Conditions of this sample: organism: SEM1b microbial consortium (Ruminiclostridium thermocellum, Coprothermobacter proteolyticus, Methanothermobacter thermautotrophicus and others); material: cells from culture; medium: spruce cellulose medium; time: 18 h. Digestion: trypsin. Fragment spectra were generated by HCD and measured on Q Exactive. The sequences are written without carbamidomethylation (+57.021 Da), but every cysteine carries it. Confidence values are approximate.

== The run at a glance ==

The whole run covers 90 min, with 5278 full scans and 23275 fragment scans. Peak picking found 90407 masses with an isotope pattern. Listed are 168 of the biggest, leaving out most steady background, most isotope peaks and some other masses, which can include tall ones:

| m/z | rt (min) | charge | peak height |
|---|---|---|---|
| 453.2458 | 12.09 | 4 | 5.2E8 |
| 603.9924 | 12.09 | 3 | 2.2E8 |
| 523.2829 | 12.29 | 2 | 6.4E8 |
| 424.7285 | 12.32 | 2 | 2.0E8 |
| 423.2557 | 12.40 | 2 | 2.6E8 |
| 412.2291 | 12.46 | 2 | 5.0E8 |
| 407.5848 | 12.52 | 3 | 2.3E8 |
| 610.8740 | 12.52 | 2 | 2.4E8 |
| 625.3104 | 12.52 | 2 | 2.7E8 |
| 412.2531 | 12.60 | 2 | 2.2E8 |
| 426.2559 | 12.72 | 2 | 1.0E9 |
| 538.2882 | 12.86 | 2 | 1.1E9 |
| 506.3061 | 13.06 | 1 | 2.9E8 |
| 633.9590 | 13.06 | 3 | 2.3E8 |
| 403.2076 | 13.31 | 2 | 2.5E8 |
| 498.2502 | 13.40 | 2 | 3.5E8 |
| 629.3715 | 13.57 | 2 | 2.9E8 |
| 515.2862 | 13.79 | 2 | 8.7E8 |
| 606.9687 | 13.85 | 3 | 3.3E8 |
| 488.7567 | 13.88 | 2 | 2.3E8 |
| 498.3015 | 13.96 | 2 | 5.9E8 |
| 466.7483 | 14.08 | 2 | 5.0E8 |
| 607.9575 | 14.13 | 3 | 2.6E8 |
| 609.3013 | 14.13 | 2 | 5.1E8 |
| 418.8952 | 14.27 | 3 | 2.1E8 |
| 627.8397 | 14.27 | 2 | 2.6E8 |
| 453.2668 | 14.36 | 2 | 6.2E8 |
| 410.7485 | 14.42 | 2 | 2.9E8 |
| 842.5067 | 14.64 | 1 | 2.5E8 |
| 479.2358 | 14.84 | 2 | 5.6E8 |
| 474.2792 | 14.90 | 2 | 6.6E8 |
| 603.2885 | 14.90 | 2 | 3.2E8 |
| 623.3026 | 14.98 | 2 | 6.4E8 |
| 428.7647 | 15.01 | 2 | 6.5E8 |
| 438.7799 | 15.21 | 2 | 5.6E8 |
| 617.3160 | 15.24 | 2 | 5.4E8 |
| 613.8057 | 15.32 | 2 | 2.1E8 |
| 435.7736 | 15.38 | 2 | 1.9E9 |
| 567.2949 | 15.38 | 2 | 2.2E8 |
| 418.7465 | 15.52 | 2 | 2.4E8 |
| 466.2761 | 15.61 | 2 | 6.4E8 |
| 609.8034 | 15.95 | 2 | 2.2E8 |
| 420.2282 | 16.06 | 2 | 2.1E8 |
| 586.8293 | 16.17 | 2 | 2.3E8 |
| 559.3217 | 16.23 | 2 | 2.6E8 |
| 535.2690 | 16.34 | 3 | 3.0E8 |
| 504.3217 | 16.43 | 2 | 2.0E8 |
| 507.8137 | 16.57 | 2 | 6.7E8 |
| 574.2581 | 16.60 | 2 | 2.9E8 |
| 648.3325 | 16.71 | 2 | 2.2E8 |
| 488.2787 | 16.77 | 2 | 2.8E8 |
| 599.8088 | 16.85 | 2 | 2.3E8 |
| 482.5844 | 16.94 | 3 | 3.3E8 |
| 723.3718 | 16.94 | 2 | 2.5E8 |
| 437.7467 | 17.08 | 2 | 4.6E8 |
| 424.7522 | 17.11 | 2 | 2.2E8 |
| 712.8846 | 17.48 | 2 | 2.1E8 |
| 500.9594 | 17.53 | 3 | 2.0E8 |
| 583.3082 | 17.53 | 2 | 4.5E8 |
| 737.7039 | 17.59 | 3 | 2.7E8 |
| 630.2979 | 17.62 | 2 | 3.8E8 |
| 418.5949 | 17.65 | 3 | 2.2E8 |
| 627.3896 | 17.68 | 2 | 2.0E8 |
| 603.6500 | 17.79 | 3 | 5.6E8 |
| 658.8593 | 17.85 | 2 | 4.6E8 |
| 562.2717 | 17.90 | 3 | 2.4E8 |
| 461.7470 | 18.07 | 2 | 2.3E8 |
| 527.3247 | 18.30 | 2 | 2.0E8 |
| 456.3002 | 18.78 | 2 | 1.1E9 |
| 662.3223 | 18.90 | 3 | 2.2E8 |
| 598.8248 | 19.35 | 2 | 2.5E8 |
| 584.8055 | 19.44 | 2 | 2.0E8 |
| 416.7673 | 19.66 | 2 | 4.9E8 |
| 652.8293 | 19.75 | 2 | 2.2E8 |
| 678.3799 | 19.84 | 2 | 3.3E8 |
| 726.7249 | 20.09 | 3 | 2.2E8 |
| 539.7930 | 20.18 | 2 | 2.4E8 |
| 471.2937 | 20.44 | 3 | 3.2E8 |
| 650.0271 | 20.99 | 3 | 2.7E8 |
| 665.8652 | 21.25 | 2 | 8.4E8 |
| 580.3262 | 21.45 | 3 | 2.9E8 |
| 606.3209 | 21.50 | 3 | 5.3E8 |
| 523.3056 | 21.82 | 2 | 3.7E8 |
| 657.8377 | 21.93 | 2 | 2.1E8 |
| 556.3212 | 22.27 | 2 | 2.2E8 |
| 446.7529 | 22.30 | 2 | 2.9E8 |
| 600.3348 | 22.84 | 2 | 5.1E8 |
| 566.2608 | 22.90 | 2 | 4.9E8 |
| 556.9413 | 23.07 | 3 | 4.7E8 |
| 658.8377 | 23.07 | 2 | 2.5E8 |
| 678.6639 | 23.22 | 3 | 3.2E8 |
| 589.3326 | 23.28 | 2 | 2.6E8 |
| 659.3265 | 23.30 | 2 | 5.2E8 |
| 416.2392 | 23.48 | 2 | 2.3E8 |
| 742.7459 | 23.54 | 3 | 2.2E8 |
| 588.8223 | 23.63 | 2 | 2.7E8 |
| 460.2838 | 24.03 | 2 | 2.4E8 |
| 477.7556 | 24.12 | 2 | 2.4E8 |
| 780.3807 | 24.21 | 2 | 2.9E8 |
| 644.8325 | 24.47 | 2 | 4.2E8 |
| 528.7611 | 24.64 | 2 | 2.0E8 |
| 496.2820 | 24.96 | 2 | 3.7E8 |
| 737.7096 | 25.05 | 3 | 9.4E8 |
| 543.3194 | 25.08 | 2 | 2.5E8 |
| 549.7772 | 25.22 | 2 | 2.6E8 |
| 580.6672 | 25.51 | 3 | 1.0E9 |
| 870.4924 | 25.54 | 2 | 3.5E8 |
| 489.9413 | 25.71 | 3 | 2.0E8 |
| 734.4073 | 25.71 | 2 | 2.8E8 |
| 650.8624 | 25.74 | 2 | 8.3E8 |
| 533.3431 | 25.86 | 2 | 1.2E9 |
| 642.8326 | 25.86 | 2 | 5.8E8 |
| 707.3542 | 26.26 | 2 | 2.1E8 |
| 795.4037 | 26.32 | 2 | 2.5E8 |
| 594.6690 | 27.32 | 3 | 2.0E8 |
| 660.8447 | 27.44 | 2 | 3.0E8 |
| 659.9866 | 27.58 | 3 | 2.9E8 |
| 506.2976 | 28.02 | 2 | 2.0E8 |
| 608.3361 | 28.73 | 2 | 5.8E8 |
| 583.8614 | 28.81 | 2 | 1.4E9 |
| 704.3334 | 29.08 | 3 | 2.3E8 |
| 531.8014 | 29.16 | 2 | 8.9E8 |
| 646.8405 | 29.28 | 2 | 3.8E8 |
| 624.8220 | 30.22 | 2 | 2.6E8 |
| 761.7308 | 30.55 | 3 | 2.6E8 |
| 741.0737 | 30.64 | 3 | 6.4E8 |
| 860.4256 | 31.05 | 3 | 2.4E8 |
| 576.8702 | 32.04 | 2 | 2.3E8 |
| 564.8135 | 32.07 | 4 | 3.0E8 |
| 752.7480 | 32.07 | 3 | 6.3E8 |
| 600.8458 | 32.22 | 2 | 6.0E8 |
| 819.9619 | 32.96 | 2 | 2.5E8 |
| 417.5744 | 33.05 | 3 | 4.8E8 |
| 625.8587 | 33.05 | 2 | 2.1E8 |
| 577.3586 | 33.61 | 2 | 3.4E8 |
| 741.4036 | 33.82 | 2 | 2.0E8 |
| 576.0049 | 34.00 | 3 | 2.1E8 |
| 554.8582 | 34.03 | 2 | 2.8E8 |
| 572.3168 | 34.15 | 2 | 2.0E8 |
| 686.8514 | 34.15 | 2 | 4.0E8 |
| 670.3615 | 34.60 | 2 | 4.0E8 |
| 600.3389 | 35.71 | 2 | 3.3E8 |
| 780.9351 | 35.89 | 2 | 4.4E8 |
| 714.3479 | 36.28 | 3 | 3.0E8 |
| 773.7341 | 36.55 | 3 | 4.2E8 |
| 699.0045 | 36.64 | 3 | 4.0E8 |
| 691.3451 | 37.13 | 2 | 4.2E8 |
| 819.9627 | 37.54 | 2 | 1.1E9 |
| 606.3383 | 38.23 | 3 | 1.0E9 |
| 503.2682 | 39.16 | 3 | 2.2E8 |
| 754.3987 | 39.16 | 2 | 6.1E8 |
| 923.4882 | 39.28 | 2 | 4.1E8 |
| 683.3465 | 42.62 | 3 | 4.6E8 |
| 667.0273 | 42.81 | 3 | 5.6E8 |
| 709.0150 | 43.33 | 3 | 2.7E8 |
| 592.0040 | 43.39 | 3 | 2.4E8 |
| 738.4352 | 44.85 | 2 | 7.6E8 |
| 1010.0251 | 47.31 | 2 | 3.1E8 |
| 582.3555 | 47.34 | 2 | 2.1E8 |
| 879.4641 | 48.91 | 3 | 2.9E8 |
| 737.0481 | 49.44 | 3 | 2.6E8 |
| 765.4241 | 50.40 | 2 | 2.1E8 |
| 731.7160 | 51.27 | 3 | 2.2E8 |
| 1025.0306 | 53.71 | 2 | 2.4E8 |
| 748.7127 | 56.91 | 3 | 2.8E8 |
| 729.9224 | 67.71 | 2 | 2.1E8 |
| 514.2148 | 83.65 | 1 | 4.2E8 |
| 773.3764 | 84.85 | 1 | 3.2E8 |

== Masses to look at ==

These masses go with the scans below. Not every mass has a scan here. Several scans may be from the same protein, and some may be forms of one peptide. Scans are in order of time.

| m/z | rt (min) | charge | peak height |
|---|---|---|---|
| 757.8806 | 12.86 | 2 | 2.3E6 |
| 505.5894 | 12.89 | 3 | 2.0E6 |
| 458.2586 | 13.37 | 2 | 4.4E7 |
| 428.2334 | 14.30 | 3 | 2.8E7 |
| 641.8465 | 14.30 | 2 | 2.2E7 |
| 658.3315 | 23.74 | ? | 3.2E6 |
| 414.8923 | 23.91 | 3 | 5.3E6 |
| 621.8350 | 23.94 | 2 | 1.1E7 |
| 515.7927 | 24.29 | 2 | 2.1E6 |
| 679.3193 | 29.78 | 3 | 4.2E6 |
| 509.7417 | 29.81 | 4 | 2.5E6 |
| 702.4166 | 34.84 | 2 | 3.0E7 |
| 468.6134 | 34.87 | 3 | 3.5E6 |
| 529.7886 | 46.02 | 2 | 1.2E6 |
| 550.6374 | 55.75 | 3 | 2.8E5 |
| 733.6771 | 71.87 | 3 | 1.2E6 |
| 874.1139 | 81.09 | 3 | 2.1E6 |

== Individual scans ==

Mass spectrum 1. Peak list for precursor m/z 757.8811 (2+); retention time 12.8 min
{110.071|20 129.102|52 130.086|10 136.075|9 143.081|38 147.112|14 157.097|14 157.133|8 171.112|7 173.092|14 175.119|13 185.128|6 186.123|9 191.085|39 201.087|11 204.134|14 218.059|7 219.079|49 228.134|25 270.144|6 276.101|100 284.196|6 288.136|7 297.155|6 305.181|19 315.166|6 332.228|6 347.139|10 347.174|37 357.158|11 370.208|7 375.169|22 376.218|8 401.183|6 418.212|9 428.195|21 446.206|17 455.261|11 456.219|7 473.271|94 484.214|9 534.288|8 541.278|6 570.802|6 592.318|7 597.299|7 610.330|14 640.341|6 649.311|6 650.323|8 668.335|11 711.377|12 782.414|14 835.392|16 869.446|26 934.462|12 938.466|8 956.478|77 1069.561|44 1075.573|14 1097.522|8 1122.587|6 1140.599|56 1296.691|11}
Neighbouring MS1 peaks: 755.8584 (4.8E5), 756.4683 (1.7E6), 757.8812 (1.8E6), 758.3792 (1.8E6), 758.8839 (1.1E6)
Candidate peptides:
1) SMGVALSSATHPATGK [99%]
Source protein: PTS-dependent dihydroxyacetone kinase,dihydroxyacetone-binding subunit DhaK (dhaK, F4LS04, Tepidanaerobacter acetatoxydans)
Explained peaks: 110.071 is imm. H, 129.102 is y(1)-18, 130.086 is y(1)-17, 147.112 is y(1), 157.097 is internal-GV, 157.133 is internal-AL-28, 171.112 is internal-VA, 173.092 is internal-AT, 185.128 is internal-AL, 186.123 is y(2)-18, 191.085 is a(2), 204.134 is y(2), 219.079 is b(2), 228.134 is internal-GVA, 270.144 is internal-PAT, 276.101 is b(3), 284.196 is internal-VAL, 288.136 is internal-MGV, 305.181 is y(3), 347.174 is a(4), 357.158 is b(4)-18, 375.169 is b(4), 376.218 is y(4), 418.212 is a(5), 428.195 is b(5)-18, 446.206 is b(5), 455.261 is y(5)-18, 473.271 is y(5), 541.278 is b(6)-18, 570.802 is y(12)(2+), 592.318 is y(6)-18, 610.330 is y(6), 711.377 is y(7), 782.414 is y(8), 869.446 is y(9), 938.466 is y(10)-18, 956.478 is y(10), 1069.561 is y(11), 1122.587 is y(12)-18, 1140.599 is y(12), 1296.691 is y(14)

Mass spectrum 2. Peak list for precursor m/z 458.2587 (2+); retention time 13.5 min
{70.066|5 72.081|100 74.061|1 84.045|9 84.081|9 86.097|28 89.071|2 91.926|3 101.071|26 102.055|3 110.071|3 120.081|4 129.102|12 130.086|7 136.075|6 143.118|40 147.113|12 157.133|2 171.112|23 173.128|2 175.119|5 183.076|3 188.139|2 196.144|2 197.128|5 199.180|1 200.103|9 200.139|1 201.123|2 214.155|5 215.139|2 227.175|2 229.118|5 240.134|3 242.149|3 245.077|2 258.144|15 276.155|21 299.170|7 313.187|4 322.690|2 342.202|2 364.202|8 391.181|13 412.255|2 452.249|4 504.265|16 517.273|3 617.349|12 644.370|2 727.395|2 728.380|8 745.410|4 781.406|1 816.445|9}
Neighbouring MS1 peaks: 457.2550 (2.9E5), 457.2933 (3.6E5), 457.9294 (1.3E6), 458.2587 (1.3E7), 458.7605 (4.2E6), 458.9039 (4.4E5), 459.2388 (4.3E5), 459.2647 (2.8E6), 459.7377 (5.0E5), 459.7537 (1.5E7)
Candidate peptides: unassigned

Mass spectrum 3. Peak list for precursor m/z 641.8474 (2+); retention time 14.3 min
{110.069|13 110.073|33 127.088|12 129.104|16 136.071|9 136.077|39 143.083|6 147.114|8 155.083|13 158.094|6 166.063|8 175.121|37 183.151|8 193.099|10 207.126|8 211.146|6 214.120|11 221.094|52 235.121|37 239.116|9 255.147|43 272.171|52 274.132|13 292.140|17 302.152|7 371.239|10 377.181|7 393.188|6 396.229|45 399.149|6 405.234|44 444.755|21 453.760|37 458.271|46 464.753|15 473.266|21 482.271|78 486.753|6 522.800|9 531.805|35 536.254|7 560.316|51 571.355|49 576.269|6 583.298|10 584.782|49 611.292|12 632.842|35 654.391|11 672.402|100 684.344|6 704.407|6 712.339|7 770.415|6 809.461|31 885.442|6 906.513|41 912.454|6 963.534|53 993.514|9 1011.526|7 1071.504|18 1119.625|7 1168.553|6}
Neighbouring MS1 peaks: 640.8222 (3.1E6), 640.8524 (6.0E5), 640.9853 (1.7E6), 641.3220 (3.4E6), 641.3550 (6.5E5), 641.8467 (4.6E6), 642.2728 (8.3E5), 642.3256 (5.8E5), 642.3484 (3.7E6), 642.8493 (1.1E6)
Candidate peptides:
1) YGVGPHTISVPR [99%]
Source protein: Biotin and thiamin synthesis associated (Cthe_0654, A3DD60, Acetivibrio thermocellus)
Explained peaks: 110.073 is imm. H, 136.077 is imm. Y, 155.083 is internal-GP, 158.094 is y(1)-17, 175.121 is y(1), 193.099 is a(2), 214.120 is internal-GVG, 221.094 is b(2), 235.121 is internal-PH, 239.116 is internal-HT, 255.147 is y(2)-17, 272.171 is y(2), 292.140 is internal-GPH, 302.152 is b(3)-18, 371.239 is y(3), 377.181 is b(4), 393.188 is internal-GPHT, 396.229 is y(7)-18(2+), 405.234 is y(7)(2+), 444.755 is y(8)-18(2+), 453.760 is y(8)(2+), 458.271 is y(4), 473.266 is y(9)-18(2+), 482.271 is y(9)(2+), 522.800 is y(10)-18(2+), 531.805 is y(10)(2+), 560.316 is y(11)(2+), 571.355 is y(5), 583.298 is a(6), 611.292 is b(6), 632.842 is parent-18(2+), 654.391 is y(6)-18, 672.402 is y(6), 684.344 is a(7), 712.339 is b(7), 809.461 is y(7), 906.513 is y(8), 912.454 is b(9), 963.534 is y(9), 993.514 is b(10)-18, 1011.526 is b(10), 1119.625 is y(11)

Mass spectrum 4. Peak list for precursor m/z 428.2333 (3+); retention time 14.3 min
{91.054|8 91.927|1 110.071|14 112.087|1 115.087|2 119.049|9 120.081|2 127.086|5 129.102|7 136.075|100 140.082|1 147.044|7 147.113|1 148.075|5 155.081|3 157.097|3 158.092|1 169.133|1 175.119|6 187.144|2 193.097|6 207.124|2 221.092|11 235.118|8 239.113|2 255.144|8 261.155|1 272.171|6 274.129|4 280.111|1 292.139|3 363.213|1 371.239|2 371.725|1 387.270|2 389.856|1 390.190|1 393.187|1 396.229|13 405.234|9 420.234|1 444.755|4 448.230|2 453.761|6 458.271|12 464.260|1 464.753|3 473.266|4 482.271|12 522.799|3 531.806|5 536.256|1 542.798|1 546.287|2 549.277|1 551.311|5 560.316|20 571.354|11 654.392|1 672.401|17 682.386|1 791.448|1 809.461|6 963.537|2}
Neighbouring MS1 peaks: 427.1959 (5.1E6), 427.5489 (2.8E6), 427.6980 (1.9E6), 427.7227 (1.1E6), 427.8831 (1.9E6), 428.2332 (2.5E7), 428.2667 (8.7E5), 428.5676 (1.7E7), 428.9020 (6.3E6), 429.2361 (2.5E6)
Same neutral mass as scan 3, in a different charge state and at about the same time. Shared peaks include scan 3's y(6), y(7), y(7)(2+), y(8)(2+), y(9), y(9)(2+), y(10)(2+) and y(11)(2+).
Candidate peptides:
1) YGVGPHTISVPR [99%]
Source protein: Biotin and thiamin synthesis associated (Cthe_0654, A3DD60, Acetivibrio thermocellus)
Explained peaks: 110.071 is imm. H, 112.087 is imm. R-17, 127.086 is internal-GP-28, 129.102 is internal-GV-28, 136.075 is imm. Y, 155.081 is internal-GP, 157.097 is internal-GV, 158.092 is y(1)-17, 175.119 is y(1), 193.097 is a(2), 207.124 is internal-PH-28, 221.092 is b(2), 235.118 is internal-PH, 239.113 is internal-HT, 255.144 is y(2)-17, 272.171 is y(2), 292.139 is internal-GPH, 371.239 is y(3), 393.187 is internal-GPHT, 396.229 is y(7)-18(2+), 405.234 is y(7)(2+), 444.755 is y(8)-18(2+), 453.761 is y(8)(2+), 458.271 is y(4), 473.266 is y(9)-18(2+), 482.271 is y(9)(2+), 522.799 is y(10)-18(2+), 531.806 is y(10)(2+), 551.311 is y(11)-18(2+), 560.316 is y(11)(2+), 571.354 is y(5), 654.392 is y(6)-18, 672.401 is y(6), 791.448 is y(7)-18, 809.461 is y(7), 963.537 is y(9)

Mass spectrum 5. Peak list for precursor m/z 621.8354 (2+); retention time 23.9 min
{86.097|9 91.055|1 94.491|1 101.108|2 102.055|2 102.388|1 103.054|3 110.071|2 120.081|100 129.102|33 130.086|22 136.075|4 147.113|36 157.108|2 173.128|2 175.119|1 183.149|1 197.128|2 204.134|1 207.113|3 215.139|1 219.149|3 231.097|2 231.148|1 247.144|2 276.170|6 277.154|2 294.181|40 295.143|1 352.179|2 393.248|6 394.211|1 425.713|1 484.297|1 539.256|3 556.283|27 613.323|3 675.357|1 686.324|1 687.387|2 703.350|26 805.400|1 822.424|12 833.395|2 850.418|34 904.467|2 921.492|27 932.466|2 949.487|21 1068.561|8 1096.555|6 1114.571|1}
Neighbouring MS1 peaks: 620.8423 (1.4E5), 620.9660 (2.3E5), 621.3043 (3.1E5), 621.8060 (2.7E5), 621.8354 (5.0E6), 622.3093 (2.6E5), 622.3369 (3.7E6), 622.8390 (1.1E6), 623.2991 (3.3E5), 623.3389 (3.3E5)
Candidate peptides:
1) RGVAGDFFVFK [99%]
Source protein: PTS-dependent dihydroxyacetone kinase,dihydroxyacetone-binding subunit DhaK (dhaK, F4LS04, Tepidanaerobacter acetatoxydans)
Explained peaks: 101.108 is imm. K, 120.081 is imm. F, 129.102 is y(1)-18, 130.086 is y(1)-17, 147.113 is y(1), 219.149 is internal-FV-28, 247.144 is internal-FV, 276.170 is y(2)-18, 277.154 is y(2)-17, 294.181 is y(2), 295.143 is internal-FF, 352.179 is b(7)(2+), 393.248 is y(3), 394.211 is internal-FFV, 425.713 is b(8)(2+), 539.256 is b(6)-17, 556.283 is b(6), 613.323 is parent-17(2+), 675.357 is a(7), 686.324 is b(7)-17, 687.387 is y(5), 703.350 is b(7), 822.424 is a(8), 833.395 is b(8)-17, 850.418 is b(8), 921.492 is a(9), 932.466 is b(9)-17, 949.487 is b(9), 1068.561 is a(10), 1096.555 is b(10)

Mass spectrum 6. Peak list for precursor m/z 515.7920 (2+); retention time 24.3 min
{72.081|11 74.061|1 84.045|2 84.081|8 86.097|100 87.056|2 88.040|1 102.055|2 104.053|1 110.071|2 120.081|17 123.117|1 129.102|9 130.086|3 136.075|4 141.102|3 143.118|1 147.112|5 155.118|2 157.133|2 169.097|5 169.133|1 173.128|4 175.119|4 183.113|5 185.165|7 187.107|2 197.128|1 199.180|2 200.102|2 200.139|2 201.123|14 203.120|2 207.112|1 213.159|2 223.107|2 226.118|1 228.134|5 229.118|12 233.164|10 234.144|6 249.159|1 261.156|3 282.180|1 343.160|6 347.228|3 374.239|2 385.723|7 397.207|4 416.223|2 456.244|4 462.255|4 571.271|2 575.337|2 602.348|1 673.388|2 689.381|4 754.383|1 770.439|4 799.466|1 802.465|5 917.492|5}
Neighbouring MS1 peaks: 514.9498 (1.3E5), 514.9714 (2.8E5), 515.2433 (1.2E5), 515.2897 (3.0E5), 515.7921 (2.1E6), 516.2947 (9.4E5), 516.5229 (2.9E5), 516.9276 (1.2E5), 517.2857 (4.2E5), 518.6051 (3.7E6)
Candidate peptides:
1) DINLDISLK [65%]
Explained peaks: 84.081 is imm. K-17, 86.097 is imm. L/I, 87.056 is imm. N, 88.040 is a(1), 129.102 is y(1)-18, 130.086 is y(1)-17, 147.112 is y(1), 200.139 is internal-IN-28, 201.123 is a(2), 228.134 is internal-IN, 229.118 is b(2), 343.160 is b(3), 347.228 is y(3), 456.244 is b(4), 571.271 is b(5), 575.337 is y(5), 802.465 is y(7)

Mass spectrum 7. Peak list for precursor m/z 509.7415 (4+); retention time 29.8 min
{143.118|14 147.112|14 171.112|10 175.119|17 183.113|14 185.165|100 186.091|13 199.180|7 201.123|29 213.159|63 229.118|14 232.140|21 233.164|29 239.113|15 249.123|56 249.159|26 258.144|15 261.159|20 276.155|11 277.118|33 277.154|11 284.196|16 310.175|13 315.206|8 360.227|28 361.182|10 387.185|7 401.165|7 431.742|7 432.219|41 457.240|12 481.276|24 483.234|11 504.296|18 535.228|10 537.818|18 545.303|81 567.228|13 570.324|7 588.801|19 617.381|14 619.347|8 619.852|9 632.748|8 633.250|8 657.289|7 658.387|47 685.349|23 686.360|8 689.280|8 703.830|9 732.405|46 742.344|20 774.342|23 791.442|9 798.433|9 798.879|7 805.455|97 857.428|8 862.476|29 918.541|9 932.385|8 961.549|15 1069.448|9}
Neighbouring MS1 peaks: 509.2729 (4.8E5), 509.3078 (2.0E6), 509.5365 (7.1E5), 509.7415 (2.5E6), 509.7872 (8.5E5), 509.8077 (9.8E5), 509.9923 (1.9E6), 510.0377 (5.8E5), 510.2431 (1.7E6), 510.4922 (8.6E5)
Candidate peptides:
1) FEVLGLLMHCM(+15.99)HFEEK [85%]
Source protein: Biotin and thiamin synthesis associated (Cthe_0654, A3DD60, Acetivibrio thermocellus)
Explained peaks: 147.112 is y(1), 249.123 is a(2), 258.144 is y(2)-18, 276.155 is y(2), 277.118 is b(2), 387.185 is y(3)-18, 535.228 is y(8)-64(2+), 567.228 is y(8)(2+), 632.748 is y(9)(2+), 633.250 is y(9)(2+) iso1, 742.344 is y(12)-64(2+), 774.342 is y(12)(2+), 932.385 is y(7)-64, 1069.448 is y(8)-64
Probable co-eluting peptide: VLFLIAEGR/2 at m/z 509.31, with 175.119 is y(1), 213.159 is b(2), 232.140 is y(2), 360.227 is b(3), 361.182 is y(3), 432.219 is y(4), 545.303 is y(5), 658.387 is y(6), 805.455 is y(7), 918.541 is y(8)

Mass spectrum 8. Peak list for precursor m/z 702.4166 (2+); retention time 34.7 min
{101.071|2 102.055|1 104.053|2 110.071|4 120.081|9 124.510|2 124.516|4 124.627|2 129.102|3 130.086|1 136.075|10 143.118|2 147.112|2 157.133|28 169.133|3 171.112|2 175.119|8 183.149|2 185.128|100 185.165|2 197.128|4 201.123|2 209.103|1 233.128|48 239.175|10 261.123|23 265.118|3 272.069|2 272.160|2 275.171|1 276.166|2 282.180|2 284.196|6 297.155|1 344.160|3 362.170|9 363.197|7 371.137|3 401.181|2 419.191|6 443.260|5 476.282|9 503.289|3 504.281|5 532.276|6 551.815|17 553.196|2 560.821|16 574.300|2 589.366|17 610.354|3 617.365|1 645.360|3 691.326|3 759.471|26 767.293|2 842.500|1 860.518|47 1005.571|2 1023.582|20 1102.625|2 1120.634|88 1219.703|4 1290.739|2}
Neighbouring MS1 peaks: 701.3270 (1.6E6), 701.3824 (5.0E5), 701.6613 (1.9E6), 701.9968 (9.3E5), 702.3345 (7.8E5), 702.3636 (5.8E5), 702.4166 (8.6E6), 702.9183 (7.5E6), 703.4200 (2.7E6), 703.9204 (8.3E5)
Candidate peptides:
1) IAVPYTGIILSTR [99%]
Source protein: Biotin and thiamin synthesis associated (Cthe_0654, A3DD60, Acetivibrio thermocellus)
Explained peaks: 136.075 is imm. Y, 143.118 is internal-AV-28, 157.133 is a(2), 169.133 is internal-VP-28, 171.112 is internal-AV, 175.119 is y(1), 185.128 is b(2), 197.128 is internal-VP, 201.123 is internal-LS, 233.128 is internal-PY-28, 261.123 is internal-PY, 265.118 is internal-YT, 272.160 is internal-TGI, 276.166 is y(2), 284.196 is b(3), 344.160 is internal-PYT-18, 362.170 is internal-PYT, 363.197 is y(3), 419.191 is internal-PYTG, 476.282 is y(4), 503.289 is y(9)-18(2+), 532.276 is internal-PYTGI, 551.815 is y(10)-18(2+), 560.821 is y(10)(2+), 589.366 is y(5), 610.354 is y(11)(2+), 617.365 is a(6), 645.360 is b(6), 759.471 is y(7), 842.500 is y(8)-18, 860.518 is y(8), 1005.571 is y(9)-18, 1023.582 is y(9), 1102.625 is y(10)-18, 1120.634 is y(10), 1219.703 is y(11), 1290.739 is y(12)

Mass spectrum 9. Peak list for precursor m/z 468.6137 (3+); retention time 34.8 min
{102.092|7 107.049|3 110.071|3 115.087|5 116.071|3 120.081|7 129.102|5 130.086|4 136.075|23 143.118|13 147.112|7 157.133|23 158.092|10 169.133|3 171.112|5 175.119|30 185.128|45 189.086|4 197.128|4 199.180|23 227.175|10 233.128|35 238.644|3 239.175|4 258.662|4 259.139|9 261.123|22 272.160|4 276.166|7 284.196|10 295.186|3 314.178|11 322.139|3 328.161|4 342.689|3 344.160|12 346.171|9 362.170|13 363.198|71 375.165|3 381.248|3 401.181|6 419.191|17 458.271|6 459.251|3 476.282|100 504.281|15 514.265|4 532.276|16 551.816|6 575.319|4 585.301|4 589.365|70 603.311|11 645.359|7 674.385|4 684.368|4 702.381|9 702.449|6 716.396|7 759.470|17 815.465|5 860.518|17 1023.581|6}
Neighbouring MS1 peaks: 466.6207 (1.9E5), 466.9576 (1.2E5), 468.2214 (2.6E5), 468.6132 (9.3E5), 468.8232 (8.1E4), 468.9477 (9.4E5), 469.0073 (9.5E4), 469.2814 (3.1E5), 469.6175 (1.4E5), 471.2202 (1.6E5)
Same neutral mass as scan 8, in a different charge state and at about the same time. Recurring here: scan 8's y(1), y(2), y(3), y(4), y(5), y(7), y(8) and y(9).
Candidate peptides:
1) IAVPYTGIILSTR [99%]
Source protein: Biotin and thiamin synthesis associated (Cthe_0654, A3DD60, Acetivibrio thermocellus)
Explained peaks: 136.075 is imm. Y, 143.118 is internal-AV-28, 157.133 is a(2), 158.092 is y(1)-17, 169.133 is internal-VP-28, 171.112 is internal-AV, 175.119 is y(1), 185.128 is b(2), 189.086 is internal-ST, 197.128 is internal-VP, 199.180 is internal-II-28, 227.175 is internal-II, 233.128 is internal-PY-28, 238.644 is y(4)(2+), 259.139 is y(2)-17, 261.123 is internal-PY, 272.160 is internal-TGI, 276.166 is y(2), 284.196 is b(3), 295.186 is y(5)(2+), 322.139 is internal-YTG, 344.160 is internal-PYT-18, 346.171 is y(3)-17, 362.170 is internal-PYT, 363.198 is y(3), 381.248 is b(4), 419.191 is internal-PYTG, 458.271 is y(4)-18, 459.251 is y(4)-17, 476.282 is y(4), 532.276 is internal-PYTGI, 551.816 is y(10)-18(2+), 589.365 is y(5), 645.359 is b(6), 674.385 is a(7), 684.368 is b(7)-18, 702.381 is b(7), 702.449 is y(6), 759.470 is y(7), 815.465 is b(8), 860.518 is y(8), 1023.581 is y(9)

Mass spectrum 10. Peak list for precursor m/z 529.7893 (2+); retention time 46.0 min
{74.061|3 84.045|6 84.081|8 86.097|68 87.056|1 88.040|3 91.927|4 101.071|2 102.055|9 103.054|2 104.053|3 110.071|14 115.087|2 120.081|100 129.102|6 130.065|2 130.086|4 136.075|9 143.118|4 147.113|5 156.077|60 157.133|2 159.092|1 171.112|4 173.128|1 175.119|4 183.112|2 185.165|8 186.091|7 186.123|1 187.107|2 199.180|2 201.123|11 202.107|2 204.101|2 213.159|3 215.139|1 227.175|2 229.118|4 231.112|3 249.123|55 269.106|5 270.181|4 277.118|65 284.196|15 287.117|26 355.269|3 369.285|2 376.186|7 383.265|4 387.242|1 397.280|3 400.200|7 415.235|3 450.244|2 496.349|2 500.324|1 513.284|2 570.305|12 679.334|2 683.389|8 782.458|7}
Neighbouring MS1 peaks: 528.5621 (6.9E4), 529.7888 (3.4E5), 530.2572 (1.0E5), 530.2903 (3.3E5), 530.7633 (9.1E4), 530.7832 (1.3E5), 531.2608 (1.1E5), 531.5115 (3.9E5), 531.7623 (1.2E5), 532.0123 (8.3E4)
Candidate peptides:
1) FEVLGLLMH [99%]
Source protein: Biotin and thiamin synthesis associated (Cthe_0654, A3DD60, Acetivibrio thermocellus)
Explained peaks: 84.045 is imm. E-18, 86.097 is imm. L/I, 102.055 is imm. E, 104.053 is imm. M, 110.071 is imm. H, 120.081 is imm. F, 143.118 is internal-LG-28, 156.077 is y(1), 171.112 is internal-LG, 185.165 is internal-VL-28, 199.180 is internal-LL-28, 201.123 is internal-EV-28, 213.159 is internal-VL, 227.175 is internal-LL, 229.118 is internal-EV, 249.123 is a(2), 269.106 is y(2)-18, 270.181 is internal-VLG, 277.118 is b(2), 284.196 is internal-LGL, 287.117 is y(2), 376.186 is b(3), 383.265 is internal-VLGL, 397.280 is internal-LGLL, 400.200 is y(3), 415.235 is internal-GLLM, 513.284 is y(4), 570.305 is y(5), 683.389 is y(6), 782.458 is y(7)

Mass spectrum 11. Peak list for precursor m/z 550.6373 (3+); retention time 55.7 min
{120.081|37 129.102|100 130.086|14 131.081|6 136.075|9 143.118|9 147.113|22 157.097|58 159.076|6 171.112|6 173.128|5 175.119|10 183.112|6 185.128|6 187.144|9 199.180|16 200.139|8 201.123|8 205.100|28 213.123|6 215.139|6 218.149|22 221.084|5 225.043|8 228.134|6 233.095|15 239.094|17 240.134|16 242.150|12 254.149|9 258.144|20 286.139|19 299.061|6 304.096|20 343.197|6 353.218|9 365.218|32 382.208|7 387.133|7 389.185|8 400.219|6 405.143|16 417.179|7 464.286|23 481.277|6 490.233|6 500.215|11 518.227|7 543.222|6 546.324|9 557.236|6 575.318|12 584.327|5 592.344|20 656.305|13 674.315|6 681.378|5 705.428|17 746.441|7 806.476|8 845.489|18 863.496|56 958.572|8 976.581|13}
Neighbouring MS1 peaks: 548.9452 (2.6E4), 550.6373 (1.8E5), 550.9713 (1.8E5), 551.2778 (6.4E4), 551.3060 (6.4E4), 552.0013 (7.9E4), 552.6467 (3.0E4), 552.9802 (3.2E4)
Candidate peptides:
1) GVTMGDLIGTLQVFAK [99%]
Source protein: Phenylalanine--tRNA ligase alpha subunit (pheS, L7VMV5, Thermoclostridium stercorarium)
Explained peaks: 120.081 is imm. F, 129.102 is a(2), 130.086 is y(1)-17, 131.081 is internal-GT-28, 143.118 is internal-IG-28, 147.113 is y(1), 157.097 is b(2), 159.076 is internal-GT, 171.112 is internal-IG, 183.112 is y(3)(2+), 187.144 is internal-TL-28, 200.139 is y(2)-18, 201.123 is y(2)-17, 205.100 is internal-TM-28, 215.139 is internal-TL, 218.149 is y(2), 228.134 is internal-QV, 233.095 is internal-TM, 240.134 is b(3)-18, 242.150 is internal-LQ, 258.144 is b(3), 286.139 is internal-GDL, 304.096 is internal-MGD, 343.197 is internal-TLQ, 353.218 is y(6)(2+), 365.218 is y(3), 389.185 is b(4), 400.219 is internal-GTLQ, 405.143 is internal-TMGD, 417.179 is internal-MGDL, 464.286 is y(4), 543.222 is b(6)-18, 575.318 is y(5)-17, 592.344 is y(5), 656.305 is b(7)-18, 674.315 is b(7), 705.428 is y(6), 806.476 is y(7), 845.489 is y(8)-18, 863.496 is y(8), 958.572 is y(9)-18, 976.581 is y(9)

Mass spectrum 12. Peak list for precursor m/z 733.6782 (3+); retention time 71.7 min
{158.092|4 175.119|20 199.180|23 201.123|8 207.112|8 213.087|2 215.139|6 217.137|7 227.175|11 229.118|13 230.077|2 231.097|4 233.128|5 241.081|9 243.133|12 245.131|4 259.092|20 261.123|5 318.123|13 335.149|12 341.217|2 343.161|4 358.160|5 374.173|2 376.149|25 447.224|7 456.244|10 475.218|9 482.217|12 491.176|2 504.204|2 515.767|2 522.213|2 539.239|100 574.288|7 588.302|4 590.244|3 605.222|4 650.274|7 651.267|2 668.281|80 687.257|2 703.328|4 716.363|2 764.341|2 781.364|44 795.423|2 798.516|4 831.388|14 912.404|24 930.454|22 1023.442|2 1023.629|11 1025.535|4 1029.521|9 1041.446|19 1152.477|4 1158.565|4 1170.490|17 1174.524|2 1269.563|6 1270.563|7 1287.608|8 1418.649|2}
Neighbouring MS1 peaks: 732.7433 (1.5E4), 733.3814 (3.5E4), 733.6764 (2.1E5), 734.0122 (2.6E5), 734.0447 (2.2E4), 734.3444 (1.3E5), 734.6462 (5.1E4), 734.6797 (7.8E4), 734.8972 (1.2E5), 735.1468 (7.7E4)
Candidate peptides:
1) LINDPYDVVEEMLEGFCR [99%]
Source protein: PTS-dependent dihydroxyacetone kinase,dihydroxyacetone-binding subunit DhaK (dhaK, F4LS04, Tepidanaerobacter acetatoxydans)
Explained peaks: 158.092 is y(1)-17, 175.119 is y(1), 199.180 is a(2), 201.123 is internal-VE-28, 213.087 is internal-DP, 215.139 is internal-LE-28, 217.137 is internal-ML-28, 227.175 is b(2), 229.118 is internal-VE, 230.077 is internal-ND, 231.097 is internal-EE-28, 233.128 is internal-PY-28, 241.081 is internal-EE-18, 243.133 is internal-LE, 245.131 is internal-ML, 259.092 is internal-EE, 261.123 is internal-PY, 318.123 is y(2)-17, 335.149 is y(2), 341.217 is b(3), 343.161 is internal-IND, 358.160 is internal-VEE, 374.173 is internal-EML, 376.149 is internal-DPY, 447.224 is internal-LEGF, 456.244 is b(4), 475.218 is internal-PYDV, 482.217 is y(3), 491.176 is internal-DPYD, 522.213 is y(4)-17, 539.239 is y(4), 574.288 is internal-PYDVV, 650.274 is y(5)-18, 668.281 is y(5), 703.328 is internal-PYDVVE, 716.363 is b(6), 764.341 is y(6)-17, 781.364 is y(6), 831.388 is b(7), 912.404 is y(7), 930.454 is b(8), 1023.442 is y(8)-18, 1029.521 is b(9), 1041.446 is y(8), 1152.477 is y(9)-18, 1158.565 is b(10), 1170.490 is y(9), 1269.563 is y(10), 1270.563 is y(10) iso1, 1287.608 is b(11), 1418.649 is b(12)

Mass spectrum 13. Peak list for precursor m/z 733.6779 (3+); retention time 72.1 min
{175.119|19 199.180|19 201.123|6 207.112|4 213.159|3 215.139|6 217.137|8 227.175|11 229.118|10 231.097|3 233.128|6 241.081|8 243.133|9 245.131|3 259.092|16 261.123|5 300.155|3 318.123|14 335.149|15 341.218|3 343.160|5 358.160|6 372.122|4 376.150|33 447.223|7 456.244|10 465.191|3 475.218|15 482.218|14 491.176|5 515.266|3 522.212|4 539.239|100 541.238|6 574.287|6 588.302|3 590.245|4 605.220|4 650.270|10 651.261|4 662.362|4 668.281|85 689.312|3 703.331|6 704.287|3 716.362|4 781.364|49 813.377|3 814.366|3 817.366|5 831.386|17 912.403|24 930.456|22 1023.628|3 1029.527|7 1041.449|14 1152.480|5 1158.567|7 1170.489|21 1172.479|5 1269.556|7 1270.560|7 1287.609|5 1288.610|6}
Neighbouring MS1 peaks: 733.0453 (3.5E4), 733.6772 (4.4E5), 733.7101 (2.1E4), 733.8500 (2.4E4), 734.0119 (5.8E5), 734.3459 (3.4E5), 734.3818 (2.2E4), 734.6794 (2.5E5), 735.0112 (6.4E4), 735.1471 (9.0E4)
The same precursor as scan 12 and at about the same time. Shared peaks include that scan's y(3), y(4), y(5), y(6), y(7), y(8), y(9) and y(10).
Candidate peptides:
1) LINDPYDVVEEMLEGFCR [99%]
Source protein: PTS-dependent dihydroxyacetone kinase,dihydroxyacetone-binding subunit DhaK (dhaK, F4LS04, Tepidanaerobacter acetatoxydans)
Explained peaks: 175.119 is y(1), 199.180 is a(2), 201.123 is internal-VE-28, 215.139 is internal-LE-28, 217.137 is internal-ML-28, 227.175 is b(2), 229.118 is internal-VE, 231.097 is internal-EE-28, 233.128 is internal-PY-28, 241.081 is internal-EE-18, 243.133 is internal-LE, 245.131 is internal-ML, 259.092 is internal-EE, 261.123 is internal-PY, 300.155 is internal-LEG, 318.123 is y(2)-17, 335.149 is y(2), 341.218 is b(3), 343.160 is internal-IND, 358.160 is internal-VEE, 376.150 is internal-DPY, 447.223 is internal-LEGF, 456.244 is b(4), 465.191 is y(3)-17, 475.218 is internal-PYDV, 482.218 is y(3), 491.176 is internal-DPYD, 522.212 is y(4)-17, 539.239 is y(4), 574.287 is internal-PYDVV, 650.270 is y(5)-18, 668.281 is y(5), 703.331 is internal-PYDVVE, 716.362 is b(6), 781.364 is y(6), 813.377 is b(7)-18, 814.366 is b(7)-17, 831.386 is b(7), 912.403 is y(7), 930.456 is b(8), 1029.527 is b(9), 1041.449 is y(8), 1152.480 is y(9)-18, 1158.567 is b(10), 1170.489 is y(9), 1269.556 is y(10), 1270.560 is y(10) iso1, 1287.609 is b(11), 1288.610 is b(11) iso1

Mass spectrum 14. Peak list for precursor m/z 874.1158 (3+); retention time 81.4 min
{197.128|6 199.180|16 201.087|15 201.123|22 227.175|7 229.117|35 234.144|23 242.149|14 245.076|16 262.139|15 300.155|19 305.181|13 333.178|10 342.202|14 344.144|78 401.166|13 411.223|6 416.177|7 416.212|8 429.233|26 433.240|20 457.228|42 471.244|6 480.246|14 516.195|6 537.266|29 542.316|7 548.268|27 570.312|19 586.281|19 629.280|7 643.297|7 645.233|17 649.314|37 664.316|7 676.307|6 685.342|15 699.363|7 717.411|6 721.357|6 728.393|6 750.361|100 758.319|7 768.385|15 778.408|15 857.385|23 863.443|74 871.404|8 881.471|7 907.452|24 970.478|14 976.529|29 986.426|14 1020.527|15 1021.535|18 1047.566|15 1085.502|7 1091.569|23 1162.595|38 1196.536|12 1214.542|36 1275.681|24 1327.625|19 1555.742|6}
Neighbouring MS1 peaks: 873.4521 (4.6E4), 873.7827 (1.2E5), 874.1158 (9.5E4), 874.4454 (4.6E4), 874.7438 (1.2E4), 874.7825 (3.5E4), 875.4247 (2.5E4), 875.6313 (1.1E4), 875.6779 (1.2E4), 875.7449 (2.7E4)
Candidate peptides: unassigned

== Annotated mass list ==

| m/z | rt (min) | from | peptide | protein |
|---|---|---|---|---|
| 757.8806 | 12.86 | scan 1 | SMGVALSSATHPATGK | dhaK |
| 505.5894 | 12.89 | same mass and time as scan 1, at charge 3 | SMGVALSSATHPATGK | dhaK |
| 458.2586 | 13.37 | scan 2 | unknown | - |
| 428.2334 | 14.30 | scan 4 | YGVGPHTISVPR | Biotin and thiamin synthesis associated (A3DD60) |
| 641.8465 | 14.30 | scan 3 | YGVGPHTISVPR | Biotin and thiamin synthesis associated (A3DD60) |
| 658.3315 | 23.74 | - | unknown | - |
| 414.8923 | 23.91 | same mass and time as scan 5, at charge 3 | RGVAGDFFVFK | dhaK |
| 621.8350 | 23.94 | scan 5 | RGVAGDFFVFK | dhaK |
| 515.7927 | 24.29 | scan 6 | DINLDISLK (uncertain) | - |
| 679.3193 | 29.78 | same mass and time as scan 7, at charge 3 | FEVLGLLMHCM(+15.99)HFEEK | Biotin and thiamin synthesis associated (A3DD60) |
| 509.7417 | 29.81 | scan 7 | FEVLGLLMHCM(+15.99)HFEEK | Biotin and thiamin synthesis associated (A3DD60) |
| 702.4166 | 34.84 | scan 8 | IAVPYTGIILSTR | Biotin and thiamin synthesis associated (A3DD60) |
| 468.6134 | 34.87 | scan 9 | IAVPYTGIILSTR | Biotin and thiamin synthesis associated (A3DD60) |
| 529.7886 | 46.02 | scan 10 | FEVLGLLMH | Biotin and thiamin synthesis associated (A3DD60) |
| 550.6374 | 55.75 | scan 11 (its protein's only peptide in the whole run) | GVTMGDLIGTLQVFAK | pheS (rests on one peptide) |
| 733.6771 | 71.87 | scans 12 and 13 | LINDPYDVVEEMLEGFCR | dhaK |
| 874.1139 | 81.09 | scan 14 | unknown | - |

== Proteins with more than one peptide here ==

- Scans 1, 5, 12 and 13: 3 peptides of PTS-dependent dihydroxyacetone kinase,dihydroxyacetone-binding subunit DhaK (dhaK, F4LS04, Tepidanaerobacter acetatoxydans). These scans cover residues 4-21, 148-158 and 186-201 of its 331 residues.
- Scans 3, 4, 7, 8, 9 and 10: 4 peptides of Biotin and thiamin synthesis associated (Cthe_0654, A3DD60, Acetivibrio thermocellus). These scans cover residues 240-267 and 297-309 of its 458 residues.